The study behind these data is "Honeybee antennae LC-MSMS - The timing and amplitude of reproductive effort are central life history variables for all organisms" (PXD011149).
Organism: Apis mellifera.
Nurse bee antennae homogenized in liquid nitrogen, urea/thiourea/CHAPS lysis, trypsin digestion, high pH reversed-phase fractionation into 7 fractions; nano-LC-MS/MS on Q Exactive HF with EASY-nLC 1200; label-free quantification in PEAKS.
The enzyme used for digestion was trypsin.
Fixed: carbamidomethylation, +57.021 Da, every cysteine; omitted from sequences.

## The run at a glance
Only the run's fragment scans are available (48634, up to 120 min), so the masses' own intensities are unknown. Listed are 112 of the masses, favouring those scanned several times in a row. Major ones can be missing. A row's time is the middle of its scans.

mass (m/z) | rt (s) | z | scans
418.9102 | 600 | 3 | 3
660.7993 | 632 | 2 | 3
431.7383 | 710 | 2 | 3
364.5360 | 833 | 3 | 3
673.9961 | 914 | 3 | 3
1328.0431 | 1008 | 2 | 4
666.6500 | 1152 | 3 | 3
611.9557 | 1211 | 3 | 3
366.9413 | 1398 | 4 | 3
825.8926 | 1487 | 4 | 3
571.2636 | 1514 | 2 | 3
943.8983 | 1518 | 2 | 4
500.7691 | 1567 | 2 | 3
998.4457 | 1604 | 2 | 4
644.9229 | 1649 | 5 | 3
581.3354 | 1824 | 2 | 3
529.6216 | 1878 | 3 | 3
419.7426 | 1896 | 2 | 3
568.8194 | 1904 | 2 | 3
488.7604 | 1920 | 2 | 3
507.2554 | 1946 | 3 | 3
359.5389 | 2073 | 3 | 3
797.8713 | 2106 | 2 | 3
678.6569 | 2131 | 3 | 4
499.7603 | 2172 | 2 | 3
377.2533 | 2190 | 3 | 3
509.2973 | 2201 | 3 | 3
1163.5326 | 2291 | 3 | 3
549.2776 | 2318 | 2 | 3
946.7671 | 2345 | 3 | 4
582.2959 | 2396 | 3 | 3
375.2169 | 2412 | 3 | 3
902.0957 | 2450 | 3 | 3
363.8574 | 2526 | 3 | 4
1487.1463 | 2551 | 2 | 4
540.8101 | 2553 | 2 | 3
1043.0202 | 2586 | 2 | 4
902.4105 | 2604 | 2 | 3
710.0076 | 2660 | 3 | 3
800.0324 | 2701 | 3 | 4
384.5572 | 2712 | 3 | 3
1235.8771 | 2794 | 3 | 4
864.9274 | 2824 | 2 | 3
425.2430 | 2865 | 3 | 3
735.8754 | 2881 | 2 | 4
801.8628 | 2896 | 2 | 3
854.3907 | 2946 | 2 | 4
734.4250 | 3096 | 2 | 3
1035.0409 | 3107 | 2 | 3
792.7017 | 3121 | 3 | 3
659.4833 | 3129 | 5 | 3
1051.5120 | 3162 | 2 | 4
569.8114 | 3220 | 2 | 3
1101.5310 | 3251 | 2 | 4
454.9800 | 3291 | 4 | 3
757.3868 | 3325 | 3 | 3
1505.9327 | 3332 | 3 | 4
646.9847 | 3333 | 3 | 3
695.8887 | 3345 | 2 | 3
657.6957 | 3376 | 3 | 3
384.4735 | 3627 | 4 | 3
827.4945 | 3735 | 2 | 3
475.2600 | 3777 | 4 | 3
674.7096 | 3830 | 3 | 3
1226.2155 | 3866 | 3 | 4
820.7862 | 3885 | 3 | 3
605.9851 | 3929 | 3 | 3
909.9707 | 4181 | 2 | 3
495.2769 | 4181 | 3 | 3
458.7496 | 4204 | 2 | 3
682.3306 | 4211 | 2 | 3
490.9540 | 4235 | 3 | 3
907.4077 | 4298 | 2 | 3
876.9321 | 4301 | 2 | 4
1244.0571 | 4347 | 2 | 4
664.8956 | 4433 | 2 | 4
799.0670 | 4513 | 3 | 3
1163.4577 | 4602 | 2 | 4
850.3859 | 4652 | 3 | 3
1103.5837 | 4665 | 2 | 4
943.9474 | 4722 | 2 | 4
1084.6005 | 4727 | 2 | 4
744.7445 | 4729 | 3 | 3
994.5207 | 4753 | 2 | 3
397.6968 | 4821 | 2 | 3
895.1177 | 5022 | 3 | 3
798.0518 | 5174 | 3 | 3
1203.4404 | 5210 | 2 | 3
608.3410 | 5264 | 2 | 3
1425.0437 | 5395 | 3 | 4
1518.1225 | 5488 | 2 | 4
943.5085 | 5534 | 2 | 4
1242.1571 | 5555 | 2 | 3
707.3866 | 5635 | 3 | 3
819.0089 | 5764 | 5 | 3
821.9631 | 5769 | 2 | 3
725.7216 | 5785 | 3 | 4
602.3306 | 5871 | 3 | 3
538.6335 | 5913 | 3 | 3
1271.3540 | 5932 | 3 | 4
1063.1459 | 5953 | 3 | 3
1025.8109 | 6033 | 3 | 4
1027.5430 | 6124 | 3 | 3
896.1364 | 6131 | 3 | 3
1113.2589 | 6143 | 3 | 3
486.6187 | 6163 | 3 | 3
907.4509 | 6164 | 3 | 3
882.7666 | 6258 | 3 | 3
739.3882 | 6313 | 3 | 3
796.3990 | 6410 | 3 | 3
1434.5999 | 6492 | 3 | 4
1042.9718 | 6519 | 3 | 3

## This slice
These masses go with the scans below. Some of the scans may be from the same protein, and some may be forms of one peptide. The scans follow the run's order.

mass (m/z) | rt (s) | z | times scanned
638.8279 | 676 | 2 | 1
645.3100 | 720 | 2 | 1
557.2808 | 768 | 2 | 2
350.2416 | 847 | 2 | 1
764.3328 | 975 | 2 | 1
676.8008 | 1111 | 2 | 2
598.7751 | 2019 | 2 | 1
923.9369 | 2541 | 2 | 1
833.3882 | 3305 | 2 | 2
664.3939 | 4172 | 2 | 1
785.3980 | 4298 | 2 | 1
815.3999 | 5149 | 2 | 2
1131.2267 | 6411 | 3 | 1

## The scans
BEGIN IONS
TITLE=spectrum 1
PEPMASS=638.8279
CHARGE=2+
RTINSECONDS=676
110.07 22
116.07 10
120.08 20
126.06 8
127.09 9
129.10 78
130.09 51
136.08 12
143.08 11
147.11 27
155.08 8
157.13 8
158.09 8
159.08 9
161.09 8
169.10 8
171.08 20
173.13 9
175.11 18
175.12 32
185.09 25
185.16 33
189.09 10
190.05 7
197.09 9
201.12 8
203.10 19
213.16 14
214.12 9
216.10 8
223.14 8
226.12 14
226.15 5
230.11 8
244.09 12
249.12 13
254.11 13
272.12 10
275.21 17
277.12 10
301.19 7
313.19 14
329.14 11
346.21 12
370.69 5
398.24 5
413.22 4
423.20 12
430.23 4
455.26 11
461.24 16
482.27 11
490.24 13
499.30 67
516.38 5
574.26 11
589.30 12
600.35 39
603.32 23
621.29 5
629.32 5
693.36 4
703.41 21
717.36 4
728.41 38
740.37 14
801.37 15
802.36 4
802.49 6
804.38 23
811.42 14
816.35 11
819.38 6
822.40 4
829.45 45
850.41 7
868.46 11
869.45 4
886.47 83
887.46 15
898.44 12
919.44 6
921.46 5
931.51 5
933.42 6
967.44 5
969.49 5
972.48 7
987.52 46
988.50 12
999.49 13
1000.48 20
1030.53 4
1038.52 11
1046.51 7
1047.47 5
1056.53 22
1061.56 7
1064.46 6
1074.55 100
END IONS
Peak identities:
| m/z | ion |
|---|---|
| 175.12 | y1 +R |
| 499.30 | y4 +PNL |
| 600.35 | y5 +T |
| 728.41 | y6 +Q |
| 829.45 | y7 +T |
| 886.47 | y8 +G |
| 987.52 | y9 +T |
| 1074.55 | y10 +S |
| 203.10 | b2 +TT |
| 158.09 | y1-NH3 |
| 482.27 | y4-NH3 |
| 868.46 | y8-H2O |
| 869.45 | y8-NH3 |
| 185.09 | b2-H2O |
| 272.12 | b3-H2O |
| 175.11 | a2 |
Proposed sequence: TTSTGTQTPNLR - 0.99
From: Uncharacterized protein LOC100576934 (LOC100576934, A0A7M7MTV3)

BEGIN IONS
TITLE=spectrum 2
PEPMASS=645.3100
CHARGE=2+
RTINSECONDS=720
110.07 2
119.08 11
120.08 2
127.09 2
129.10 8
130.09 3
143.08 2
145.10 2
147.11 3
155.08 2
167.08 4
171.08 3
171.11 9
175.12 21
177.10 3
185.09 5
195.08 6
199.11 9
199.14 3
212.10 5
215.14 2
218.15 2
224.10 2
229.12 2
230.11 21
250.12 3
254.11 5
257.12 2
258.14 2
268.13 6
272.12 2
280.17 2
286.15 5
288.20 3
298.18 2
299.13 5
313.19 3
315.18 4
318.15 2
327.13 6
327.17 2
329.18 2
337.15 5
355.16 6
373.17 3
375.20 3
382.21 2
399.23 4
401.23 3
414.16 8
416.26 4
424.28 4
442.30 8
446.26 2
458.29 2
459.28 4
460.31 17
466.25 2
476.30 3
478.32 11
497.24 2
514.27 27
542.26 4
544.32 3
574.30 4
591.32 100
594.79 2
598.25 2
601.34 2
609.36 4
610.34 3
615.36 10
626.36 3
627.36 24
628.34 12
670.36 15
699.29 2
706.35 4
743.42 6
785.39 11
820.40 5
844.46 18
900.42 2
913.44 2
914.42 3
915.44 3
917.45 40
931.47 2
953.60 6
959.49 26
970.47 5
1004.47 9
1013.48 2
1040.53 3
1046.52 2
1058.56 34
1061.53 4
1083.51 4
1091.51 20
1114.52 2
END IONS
Peak identities:
| m/z | ion |
|---|---|
| 175.12 | y1 +R |
| 591.32 | y5 |
| 706.35 | y6 +D |
| 820.40 | y7 +N |
| 917.45 | y8 +P |
| 1004.47 | y9 +S |
| 1091.51 | y10 +S |
| 594.79 | y11^2 +P |
| 199.11 | b2 +TP |
| 373.17 | b4 +SS |
| 699.29 | b7 +PND |
| 574.30 | y5-NH3 |
| 900.42 | y8-NH3 |
| 268.13 | b3-H2O |
| 355.16 | b4-H2O |
| 171.11 | a2 |
| 258.14 | a3 |
| 254.11 | internal PSS-H2O |
| 272.12 | internal PSS |
| 299.13 | internal SPN |
| 318.15 | internal PGY |
| 327.13 | internal PND |
| 414.16 | internal SPND |
| 598.25 | internal PSSPND |
Proposed sequence: TPSSPNDPGYVR - 0.99
From: Uncharacterized protein LOC100576934 (LOC100576934, A0A7M7MTV3)

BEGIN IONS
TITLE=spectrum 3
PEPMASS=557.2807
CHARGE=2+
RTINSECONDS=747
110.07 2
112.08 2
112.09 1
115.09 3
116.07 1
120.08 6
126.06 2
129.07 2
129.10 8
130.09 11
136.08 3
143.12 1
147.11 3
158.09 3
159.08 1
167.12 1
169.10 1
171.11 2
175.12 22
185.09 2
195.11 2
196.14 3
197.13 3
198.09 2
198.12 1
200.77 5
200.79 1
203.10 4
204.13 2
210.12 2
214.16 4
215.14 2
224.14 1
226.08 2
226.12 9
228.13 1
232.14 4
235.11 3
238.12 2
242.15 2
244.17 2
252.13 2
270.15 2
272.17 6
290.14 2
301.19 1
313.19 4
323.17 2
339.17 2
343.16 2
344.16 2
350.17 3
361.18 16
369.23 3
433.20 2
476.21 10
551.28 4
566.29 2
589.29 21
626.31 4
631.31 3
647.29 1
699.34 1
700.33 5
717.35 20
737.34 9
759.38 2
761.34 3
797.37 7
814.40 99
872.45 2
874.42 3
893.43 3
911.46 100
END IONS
Peak identities: nothing assigned
Proposed sequence: no reliable match

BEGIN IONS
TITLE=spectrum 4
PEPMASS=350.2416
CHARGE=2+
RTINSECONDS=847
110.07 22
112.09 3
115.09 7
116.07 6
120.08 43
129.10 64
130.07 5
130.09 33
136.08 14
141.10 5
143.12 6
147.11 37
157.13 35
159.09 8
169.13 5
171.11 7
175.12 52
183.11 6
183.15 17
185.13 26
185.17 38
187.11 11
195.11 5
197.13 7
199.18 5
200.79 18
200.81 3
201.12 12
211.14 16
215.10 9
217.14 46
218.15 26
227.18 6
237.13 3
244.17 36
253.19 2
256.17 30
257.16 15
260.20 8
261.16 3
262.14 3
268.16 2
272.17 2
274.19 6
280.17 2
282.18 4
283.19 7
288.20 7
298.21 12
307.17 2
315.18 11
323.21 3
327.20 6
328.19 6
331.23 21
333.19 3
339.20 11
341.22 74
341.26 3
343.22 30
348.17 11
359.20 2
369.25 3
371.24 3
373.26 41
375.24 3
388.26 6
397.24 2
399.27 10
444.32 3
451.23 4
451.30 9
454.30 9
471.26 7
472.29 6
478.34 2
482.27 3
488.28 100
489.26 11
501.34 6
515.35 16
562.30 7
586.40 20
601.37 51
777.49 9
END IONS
Peak identities:
| m/z | ion |
|---|---|
| 147.11 | y1 +K |
| 218.15 | y2 +A |
| 331.23 | y3 +I |
| 444.32 | y4 +I |
| 515.35 | y5 +A |
| 586.40 | y6 +A |
| 185.13 | b2 +LA |
| 256.17 | b3 +A |
| 369.25 | b4 +I |
| 129.10 | y1-H2O |
| 130.09 | y1-NH3 |
| 201.12 | y2-NH3 |
| 157.13 | a2 |
| 298.21 | internal AII |
Proposed sequence: LAAIIAK - 0.95 / LAALIAK - 0.05
Leucine and isoleucine cannot be told apart here.
From: Large ribosomal subunit protein uL13 (551418, A0A7M7R9C5)

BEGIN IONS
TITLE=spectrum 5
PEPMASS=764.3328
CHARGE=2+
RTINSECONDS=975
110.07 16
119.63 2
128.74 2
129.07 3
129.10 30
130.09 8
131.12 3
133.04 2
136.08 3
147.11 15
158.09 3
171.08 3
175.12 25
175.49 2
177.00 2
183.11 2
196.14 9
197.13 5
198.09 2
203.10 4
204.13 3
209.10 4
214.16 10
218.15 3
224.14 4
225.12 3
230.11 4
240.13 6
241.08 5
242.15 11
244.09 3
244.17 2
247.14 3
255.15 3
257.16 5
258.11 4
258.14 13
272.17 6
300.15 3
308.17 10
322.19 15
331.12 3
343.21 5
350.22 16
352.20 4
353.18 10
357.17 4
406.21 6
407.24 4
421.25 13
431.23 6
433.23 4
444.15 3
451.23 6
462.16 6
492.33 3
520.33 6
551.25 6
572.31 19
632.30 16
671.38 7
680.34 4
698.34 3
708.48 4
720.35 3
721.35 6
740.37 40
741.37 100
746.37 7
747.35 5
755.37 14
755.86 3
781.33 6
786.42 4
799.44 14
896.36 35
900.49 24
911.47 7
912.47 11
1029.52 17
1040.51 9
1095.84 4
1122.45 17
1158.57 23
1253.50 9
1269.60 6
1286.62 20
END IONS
Peak identities:
| m/z | ion |
|---|---|
| 147.11 | y1 +K |
| 406.21 | y3 +MQ |
| 632.30 | y5 +PE |
| 747.35 | y6 +D |
| 331.12 | b3 +DSQ |
| 462.16 | b4 +M |
| 781.33 | b6 +YR |
| 896.36 | b7 +D |
| 1122.45 | b9 +PE |
| 1253.50 | b10 +M |
| 129.10 | y1-H2O |
| 130.09 | y1-NH3 |
| 257.16 | y2-H2O |
| 258.14 | y2-NH3 |
| 444.15 | b4-H2O |
| 136.08 | immonium Y |
Proposed sequence: DSQMYRDPEMQK - 0.99
From: Uncharacterized protein LOC100576934 (LOC100576934, A0A7M7MTV3)
Probably mixed in: QLQEETQVTQAPR, charge 2, m/z 764.39; its peaks: y1 175.12, b2 242.15, y2 272.17, y3 343.21, y5 572.31, y6 671.38, y8 900.49, y10 1158.57

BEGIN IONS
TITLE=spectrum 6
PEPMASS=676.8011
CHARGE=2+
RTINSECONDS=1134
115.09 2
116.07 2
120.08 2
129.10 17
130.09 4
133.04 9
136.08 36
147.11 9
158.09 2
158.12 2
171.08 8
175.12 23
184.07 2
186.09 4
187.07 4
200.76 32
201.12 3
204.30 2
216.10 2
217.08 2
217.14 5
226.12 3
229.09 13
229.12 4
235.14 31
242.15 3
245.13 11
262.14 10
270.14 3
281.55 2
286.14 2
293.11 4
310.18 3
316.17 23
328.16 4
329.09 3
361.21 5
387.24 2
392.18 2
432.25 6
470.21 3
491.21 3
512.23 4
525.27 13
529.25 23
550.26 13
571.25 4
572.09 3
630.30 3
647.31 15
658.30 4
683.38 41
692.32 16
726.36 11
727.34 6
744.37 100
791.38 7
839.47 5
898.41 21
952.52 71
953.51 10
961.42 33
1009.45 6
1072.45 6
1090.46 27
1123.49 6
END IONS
Peak identities:
| m/z | ion |
|---|---|
| 175.12 | y1 +R |
| 550.26 | y4 +PYD |
| 647.31 | y5 +P |
| 744.37 | y6 +P |
| 961.42 | y8 +GC |
| 1090.46 | y9 +E |
| 392.18 | b3 +VYE |
| 158.09 | y1-NH3 |
| 630.30 | y5-NH3 |
| 726.36 | y6-H2O |
| 727.34 | y6-NH3 |
| 1072.45 | y9-H2O |
| 245.13 | b2-H2O |
| 235.14 | a2 |
| 187.07 | internal EG |
| 293.11 | internal YE |
| 133.04 | immonium C(cam) |
| 136.08 | immonium Y |
Proposed sequence: VYEGCPPPYDR - 0.99
From: Large ribosomal subunit protein uL13 (551418, A0A7M7R9C5)

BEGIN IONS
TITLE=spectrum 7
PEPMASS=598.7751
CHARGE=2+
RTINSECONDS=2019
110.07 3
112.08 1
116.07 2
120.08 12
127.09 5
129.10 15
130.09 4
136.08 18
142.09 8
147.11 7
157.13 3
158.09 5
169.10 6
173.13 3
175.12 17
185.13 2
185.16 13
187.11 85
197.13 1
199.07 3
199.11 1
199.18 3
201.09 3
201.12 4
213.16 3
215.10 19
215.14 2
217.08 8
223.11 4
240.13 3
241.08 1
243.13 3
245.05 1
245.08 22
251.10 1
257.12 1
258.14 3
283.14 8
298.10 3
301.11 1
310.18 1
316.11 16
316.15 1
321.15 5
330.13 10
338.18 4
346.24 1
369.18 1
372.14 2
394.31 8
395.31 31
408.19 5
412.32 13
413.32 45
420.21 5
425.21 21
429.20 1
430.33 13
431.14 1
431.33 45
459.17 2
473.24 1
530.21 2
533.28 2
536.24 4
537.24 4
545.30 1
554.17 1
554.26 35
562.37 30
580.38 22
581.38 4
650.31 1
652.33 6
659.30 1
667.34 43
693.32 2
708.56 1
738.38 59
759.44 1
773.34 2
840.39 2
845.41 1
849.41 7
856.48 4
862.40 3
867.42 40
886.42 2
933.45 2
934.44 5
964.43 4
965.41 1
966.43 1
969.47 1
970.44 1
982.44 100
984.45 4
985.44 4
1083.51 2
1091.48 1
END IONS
Peak identities:
| m/z | ion |
|---|---|
| 175.12 | y1 +R |
| 338.18 | y2 +Y |
| 425.21 | y3 +S |
| 554.26 | y4 +E |
| 667.34 | y5 +I |
| 738.38 | y6 +A |
| 867.42 | y7 +E |
| 982.44 | y8 +D |
| 215.10 | b2 +DV |
| 330.13 | b3 +D |
| 459.17 | b4 +E |
| 530.21 | b5 +A |
| 158.09 | y1-NH3 |
| 321.15 | y2-NH3 |
| 408.19 | y3-NH3 |
| 536.24 | y4-H2O |
| 650.31 | y5-NH3 |
| 849.41 | y7-H2O |
| 964.43 | y8-H2O |
| 187.11 | a2 |
| 157.13 | internal AI-CO |
| 185.13 | internal AI |
| 199.07 | internal ES-H2O |
| 201.09 | internal EA |
| 215.14 | internal IE-CO |
| 217.08 | internal ES |
| 223.11 | internal SY-CO |
| 243.13 | internal IE |
| 245.08 | internal DE |
| 251.10 | internal SY |
| 298.10 | internal DEA-H2O |
| 316.11 | internal DEA |
| 429.20 | internal DEAI |
| 136.08 | immonium Y |
Proposed sequence: DVDEAIESYR - 0.99
From: Uncharacterized protein LOC100576934 (LOC100576934, A0A7M7MTV3)
Probably mixed in: IVGSFCIGSEK, charge 2, m/z 598.80; its peaks: y1 147.11, b2 213.16, y4 420.21, y6 693.32, y7 840.39, y9 984.45, y10 1083.51

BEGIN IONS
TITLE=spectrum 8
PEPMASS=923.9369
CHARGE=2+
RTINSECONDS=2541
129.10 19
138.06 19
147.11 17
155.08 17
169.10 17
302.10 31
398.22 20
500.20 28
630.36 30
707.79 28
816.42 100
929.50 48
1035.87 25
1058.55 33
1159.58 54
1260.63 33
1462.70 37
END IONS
Peak identities:
| m/z | ion |
|---|---|
| 630.36 | y5 |
| 816.42 | y7 +GE |
| 929.50 | y8 +L |
| 1058.55 | y9 +E |
| 1159.58 | y10 +T |
| 1260.63 | y11 +T |
| 1462.70 | y13 +DS |
| 155.08 | b2 +PG |
| 500.20 | b5 +TED |
Proposed sequence: PGTEDSTTELGEIENVR - 0.99
From: Kinesin-like protein (LOC412711, A0A7M7TFI7)

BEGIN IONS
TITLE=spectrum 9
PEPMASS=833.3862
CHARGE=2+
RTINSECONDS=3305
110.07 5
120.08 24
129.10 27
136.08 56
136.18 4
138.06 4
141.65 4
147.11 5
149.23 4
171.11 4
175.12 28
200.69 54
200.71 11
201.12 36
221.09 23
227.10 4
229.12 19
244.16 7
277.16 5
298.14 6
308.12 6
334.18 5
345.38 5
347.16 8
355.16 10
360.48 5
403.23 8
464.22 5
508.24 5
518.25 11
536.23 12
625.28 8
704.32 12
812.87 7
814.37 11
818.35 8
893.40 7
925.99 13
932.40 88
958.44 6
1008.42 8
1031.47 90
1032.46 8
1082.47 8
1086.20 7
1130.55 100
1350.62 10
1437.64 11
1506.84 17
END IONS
Peak identities:
| m/z | ion |
|---|---|
| 175.12 | y1 +R |
| 403.23 | y3 +LD |
| 518.25 | y4 +D |
| 704.32 | y6 +AD |
| 818.35 | y7 +N |
| 932.40 | y8 +N |
| 1031.47 | y9 +V |
| 1130.55 | y10 +V |
| 1350.62 | y12 +GY |
| 1437.64 | y13 +S |
| 229.12 | b2 +DL |
| 536.23 | b5 +SGY |
| 298.14 | b3-H2O |
| 355.16 | b4-H2O |
| 201.12 | a2 |
| 508.24 | a5 |
| 221.09 | internal GY |
| 308.12 | internal SGY |
| 136.08 | immonium Y |
Proposed sequence: DLSGYVVNNADDLDR - 0.99
From: Kinesin-like protein (LOC412711, A0A7M7TFI7)

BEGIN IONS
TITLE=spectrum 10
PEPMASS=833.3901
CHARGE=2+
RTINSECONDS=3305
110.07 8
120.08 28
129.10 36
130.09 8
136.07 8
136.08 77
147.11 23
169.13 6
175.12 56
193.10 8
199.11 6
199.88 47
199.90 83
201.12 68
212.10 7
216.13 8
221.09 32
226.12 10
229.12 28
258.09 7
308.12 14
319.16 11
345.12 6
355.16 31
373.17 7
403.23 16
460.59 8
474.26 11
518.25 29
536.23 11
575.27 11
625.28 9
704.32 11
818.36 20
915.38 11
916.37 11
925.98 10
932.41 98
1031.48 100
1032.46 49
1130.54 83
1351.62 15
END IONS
Same precursor as scan 9 and at about the same time. The peaks in common include scan 9's y1, y3, y4, y6, y7, y8, y9 and y10.
Peak identities:
| m/z | ion |
|---|---|
| 175.12 | y1 +R |
| 403.23 | y3 +LD |
| 518.25 | y4 +D |
| 704.32 | y6 +AD |
| 818.36 | y7 +N |
| 932.41 | y8 +N |
| 1031.48 | y9 +V |
| 1130.54 | y10 +V |
| 229.12 | b2 +DL |
| 373.17 | b4 +SG |
| 536.23 | b5 +Y |
| 915.38 | y8-NH3 |
| 355.16 | b4-H2O |
| 201.12 | a2 |
| 193.10 | internal GY-CO |
| 221.09 | internal GY |
| 308.12 | internal SGY |
| 136.08 | immonium Y |
Proposed sequence: DLSGYVVNNADDLDR - 0.99
From: Kinesin-like protein (LOC412711, A0A7M7TFI7)

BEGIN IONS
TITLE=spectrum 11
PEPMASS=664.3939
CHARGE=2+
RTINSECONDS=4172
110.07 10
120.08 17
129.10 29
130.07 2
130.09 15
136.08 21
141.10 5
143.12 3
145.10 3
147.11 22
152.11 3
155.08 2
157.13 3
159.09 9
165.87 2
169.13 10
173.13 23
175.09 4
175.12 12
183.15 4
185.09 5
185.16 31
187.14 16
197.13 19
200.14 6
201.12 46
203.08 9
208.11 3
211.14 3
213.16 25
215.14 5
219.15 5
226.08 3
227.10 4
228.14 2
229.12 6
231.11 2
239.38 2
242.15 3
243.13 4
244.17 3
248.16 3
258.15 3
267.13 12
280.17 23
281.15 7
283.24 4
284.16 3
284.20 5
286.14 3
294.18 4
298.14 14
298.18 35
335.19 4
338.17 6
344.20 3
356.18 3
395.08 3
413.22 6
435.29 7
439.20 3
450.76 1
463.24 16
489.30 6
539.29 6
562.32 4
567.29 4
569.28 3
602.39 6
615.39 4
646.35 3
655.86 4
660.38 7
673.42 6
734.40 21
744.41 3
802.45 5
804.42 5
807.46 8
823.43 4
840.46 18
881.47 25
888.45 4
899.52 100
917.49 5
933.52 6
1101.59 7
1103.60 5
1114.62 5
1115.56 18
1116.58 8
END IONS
Peak identities:
| m/z | ion |
|---|---|
| 147.11 | y1 +K |
| 248.16 | y2 +T |
| 489.30 | y5 +GAL |
| 602.39 | y6 +L |
| 673.42 | y7 +A |
| 802.45 | y8 +E |
| 899.52 | y9 +P |
| 215.14 | b2 +LT |
| 129.10 | y1-H2O |
| 130.09 | y1-NH3 |
| 197.13 | b2-H2O |
| 298.18 | b3-H2O |
| 187.14 | a2 |
| 242.15 | internal ALG |
| 298.14 | internal PEA |
Proposed sequence: LTTLPEALGALTK - 0.99
From: Leucine-rich repeat-containing protein 57 (726043, A0A7M7FYU1)
Probably mixed in: VIAYFATVGASTK, charge 2, m/z 664.37; its peaks: b2 213.16, b3 284.20, y3 335.19, y6 562.32, y8 734.40, y9 881.47, y11 1115.56

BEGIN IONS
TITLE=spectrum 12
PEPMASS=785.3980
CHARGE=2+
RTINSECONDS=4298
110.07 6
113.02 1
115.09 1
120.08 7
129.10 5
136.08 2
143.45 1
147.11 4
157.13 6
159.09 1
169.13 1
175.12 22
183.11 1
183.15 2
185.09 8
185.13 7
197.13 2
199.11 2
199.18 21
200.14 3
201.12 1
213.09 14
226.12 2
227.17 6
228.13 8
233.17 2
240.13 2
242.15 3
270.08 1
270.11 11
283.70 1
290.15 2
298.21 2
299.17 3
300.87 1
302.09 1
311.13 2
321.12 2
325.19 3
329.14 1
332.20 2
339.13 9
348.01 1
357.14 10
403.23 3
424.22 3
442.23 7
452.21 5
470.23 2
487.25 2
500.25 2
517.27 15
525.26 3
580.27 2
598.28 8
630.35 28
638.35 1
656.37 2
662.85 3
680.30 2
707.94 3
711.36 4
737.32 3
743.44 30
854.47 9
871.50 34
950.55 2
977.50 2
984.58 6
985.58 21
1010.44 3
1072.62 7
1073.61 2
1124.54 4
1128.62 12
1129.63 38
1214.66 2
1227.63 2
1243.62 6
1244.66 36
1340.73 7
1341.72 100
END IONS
Peak identities: nothing assigned
Proposed sequence: none found
Seems to contain ions of: ILPDGSLQIINLDR, charge 2, m/z 783.95; its peaks: y1 175.12, b2 227.17, y2 290.15, y3 403.23, y4 517.27, y5 630.35, y6 743.44, y7 871.50, y8 984.58

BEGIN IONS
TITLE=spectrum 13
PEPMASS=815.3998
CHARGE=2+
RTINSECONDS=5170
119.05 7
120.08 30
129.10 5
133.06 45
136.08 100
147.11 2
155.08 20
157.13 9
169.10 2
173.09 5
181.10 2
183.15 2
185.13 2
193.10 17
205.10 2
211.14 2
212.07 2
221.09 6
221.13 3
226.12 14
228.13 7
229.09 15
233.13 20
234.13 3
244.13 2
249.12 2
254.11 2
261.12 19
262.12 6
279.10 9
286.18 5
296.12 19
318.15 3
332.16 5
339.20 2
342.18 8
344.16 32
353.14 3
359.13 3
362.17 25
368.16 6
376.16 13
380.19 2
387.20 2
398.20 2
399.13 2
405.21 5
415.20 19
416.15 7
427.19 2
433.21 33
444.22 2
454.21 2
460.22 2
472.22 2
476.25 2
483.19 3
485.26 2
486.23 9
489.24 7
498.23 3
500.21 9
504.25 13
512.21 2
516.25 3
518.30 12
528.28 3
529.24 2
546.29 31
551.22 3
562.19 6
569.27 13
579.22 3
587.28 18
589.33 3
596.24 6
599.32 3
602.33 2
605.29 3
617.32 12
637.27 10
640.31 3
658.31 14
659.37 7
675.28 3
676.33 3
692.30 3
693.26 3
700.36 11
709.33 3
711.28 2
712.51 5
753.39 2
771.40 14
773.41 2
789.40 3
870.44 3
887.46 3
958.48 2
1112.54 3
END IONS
Peak identities:
| m/z | ion |
|---|---|
| 133.06 | y1 +N |
| 296.12 | y2 +Y |
| 353.14 | y3 +G |
| 500.21 | y4 +F |
| 173.09 | b2 +AT |
| 244.13 | b3 +A |
| 504.25 | b5 +PY |
| 605.29 | b6 +T |
| 676.33 | b7 +A |
| 279.10 | y2-NH3 |
| 483.19 | y4-NH3 |
| 711.28 | y6-NH3 |
| 155.08 | b2-H2O |
| 226.12 | b3-H2O |
| 486.23 | b5-H2O |
| 587.28 | b6-H2O |
| 658.31 | b7-H2O |
| 771.40 | b8-H2O |
| 476.25 | a5 |
| 157.13 | internal AI-CO |
| 169.10 | internal AP |
| 185.13 | internal AI |
| 193.10 | internal GY-CO |
| 205.10 | internal FG |
| 221.09 | internal GY |
| 228.13 | internal IN |
| 229.09 | internal NN |
| 233.13 | internal PY-CO |
| 234.13 | internal NF-CO |
| 261.12 | internal PY |
| 262.12 | internal NF |
| 286.18 | internal TAI |
| 332.16 | internal APY |
| 342.18 | internal INN |
| 344.16 | internal PYT-H2O |
| 362.17 | internal PYT |
| 368.16 | internal FGY |
| 376.16 | internal NNF |
| 433.21 | internal TAPY |
| 489.24 | internal INNF |
| 546.29 | internal PYTAI |
| 120.08 | immonium F |
| 136.08 | immonium Y |
Proposed sequence: ATAPYTAIINNFGYN - 0.99
From: Large ribosomal subunit protein uL13 (551418, A0A7M7R9C5)

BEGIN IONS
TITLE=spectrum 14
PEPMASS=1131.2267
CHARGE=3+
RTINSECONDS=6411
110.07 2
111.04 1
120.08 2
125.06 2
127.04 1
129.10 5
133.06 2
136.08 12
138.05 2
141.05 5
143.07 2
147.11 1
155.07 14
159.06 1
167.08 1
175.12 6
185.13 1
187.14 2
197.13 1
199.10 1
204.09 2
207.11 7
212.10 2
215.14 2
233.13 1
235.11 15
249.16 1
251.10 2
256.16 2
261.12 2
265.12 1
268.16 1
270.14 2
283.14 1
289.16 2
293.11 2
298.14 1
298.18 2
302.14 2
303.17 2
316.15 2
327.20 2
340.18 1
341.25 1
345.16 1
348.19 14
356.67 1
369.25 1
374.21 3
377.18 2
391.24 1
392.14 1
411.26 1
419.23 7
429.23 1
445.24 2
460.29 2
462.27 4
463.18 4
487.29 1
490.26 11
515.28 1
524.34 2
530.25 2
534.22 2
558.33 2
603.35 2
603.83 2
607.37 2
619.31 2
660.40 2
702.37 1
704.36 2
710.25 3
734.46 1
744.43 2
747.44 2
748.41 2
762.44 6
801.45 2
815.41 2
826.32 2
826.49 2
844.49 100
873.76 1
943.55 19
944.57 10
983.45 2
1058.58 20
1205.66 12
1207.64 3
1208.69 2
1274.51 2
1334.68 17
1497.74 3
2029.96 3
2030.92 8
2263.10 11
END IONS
Peak identities: nothing assigned
Proposed sequence: no reliable match

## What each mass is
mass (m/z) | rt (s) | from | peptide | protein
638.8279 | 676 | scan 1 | TTSTGTQTPNLR | Uncharacterized protein LOC100576934 (A0A7M7MTV3)
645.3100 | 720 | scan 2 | TPSSPNDPGYVR | Uncharacterized protein LOC100576934 (A0A7M7MTV3)
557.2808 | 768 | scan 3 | unlabelled | -
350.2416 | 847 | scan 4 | LAAIIAK | Large ribosomal subunit protein uL13 (A0A7M7R9C5)
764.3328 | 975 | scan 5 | DSQMYRDPEMQK | Uncharacterized protein LOC100576934 (A0A7M7MTV3)
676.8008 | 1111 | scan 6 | VYEGCPPPYDR | Large ribosomal subunit protein uL13 (A0A7M7R9C5)
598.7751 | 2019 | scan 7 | DVDEAIESYR | Uncharacterized protein LOC100576934 (A0A7M7MTV3)
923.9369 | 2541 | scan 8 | PGTEDSTTELGEIENVR | Kinesin-like protein (A0A7M7TFI7)
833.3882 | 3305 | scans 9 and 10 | DLSGYVVNNADDLDR | Kinesin-like protein (A0A7M7TFI7)
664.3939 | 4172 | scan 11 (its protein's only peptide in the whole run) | LTTLPEALGALTK | Leucine-rich repeat-containing protein 57 (A0A7M7FYU1) (rests on one peptide)
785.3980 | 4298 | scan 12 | unlabelled | -
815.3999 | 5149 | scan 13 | ATAPYTAIINNFGYN | Large ribosomal subunit protein uL13 (A0A7M7R9C5)
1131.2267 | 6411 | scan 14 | unlabelled | -

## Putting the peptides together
- Scans 1, 2, 5 and 7: 4 peptides of Uncharacterized protein LOC100576934 (LOC100576934, A0A7M7MTV3). These scans cover residues 255-266, 332-341 and 403-426 of its 450 residues.
- Scans 4, 6 and 13: 3 peptides of Large ribosomal subunit protein uL13 (551418, A0A7M7R9C5). These scans cover residues 21-27, 106-116 and 190-204 of its 204 residues.
- Scans 8, 9 and 10: 2 peptides of Kinesin-like protein (LOC412711, A0A7M7TFI7). These scans cover residues 2-18 and 186-200 of its 678 residues.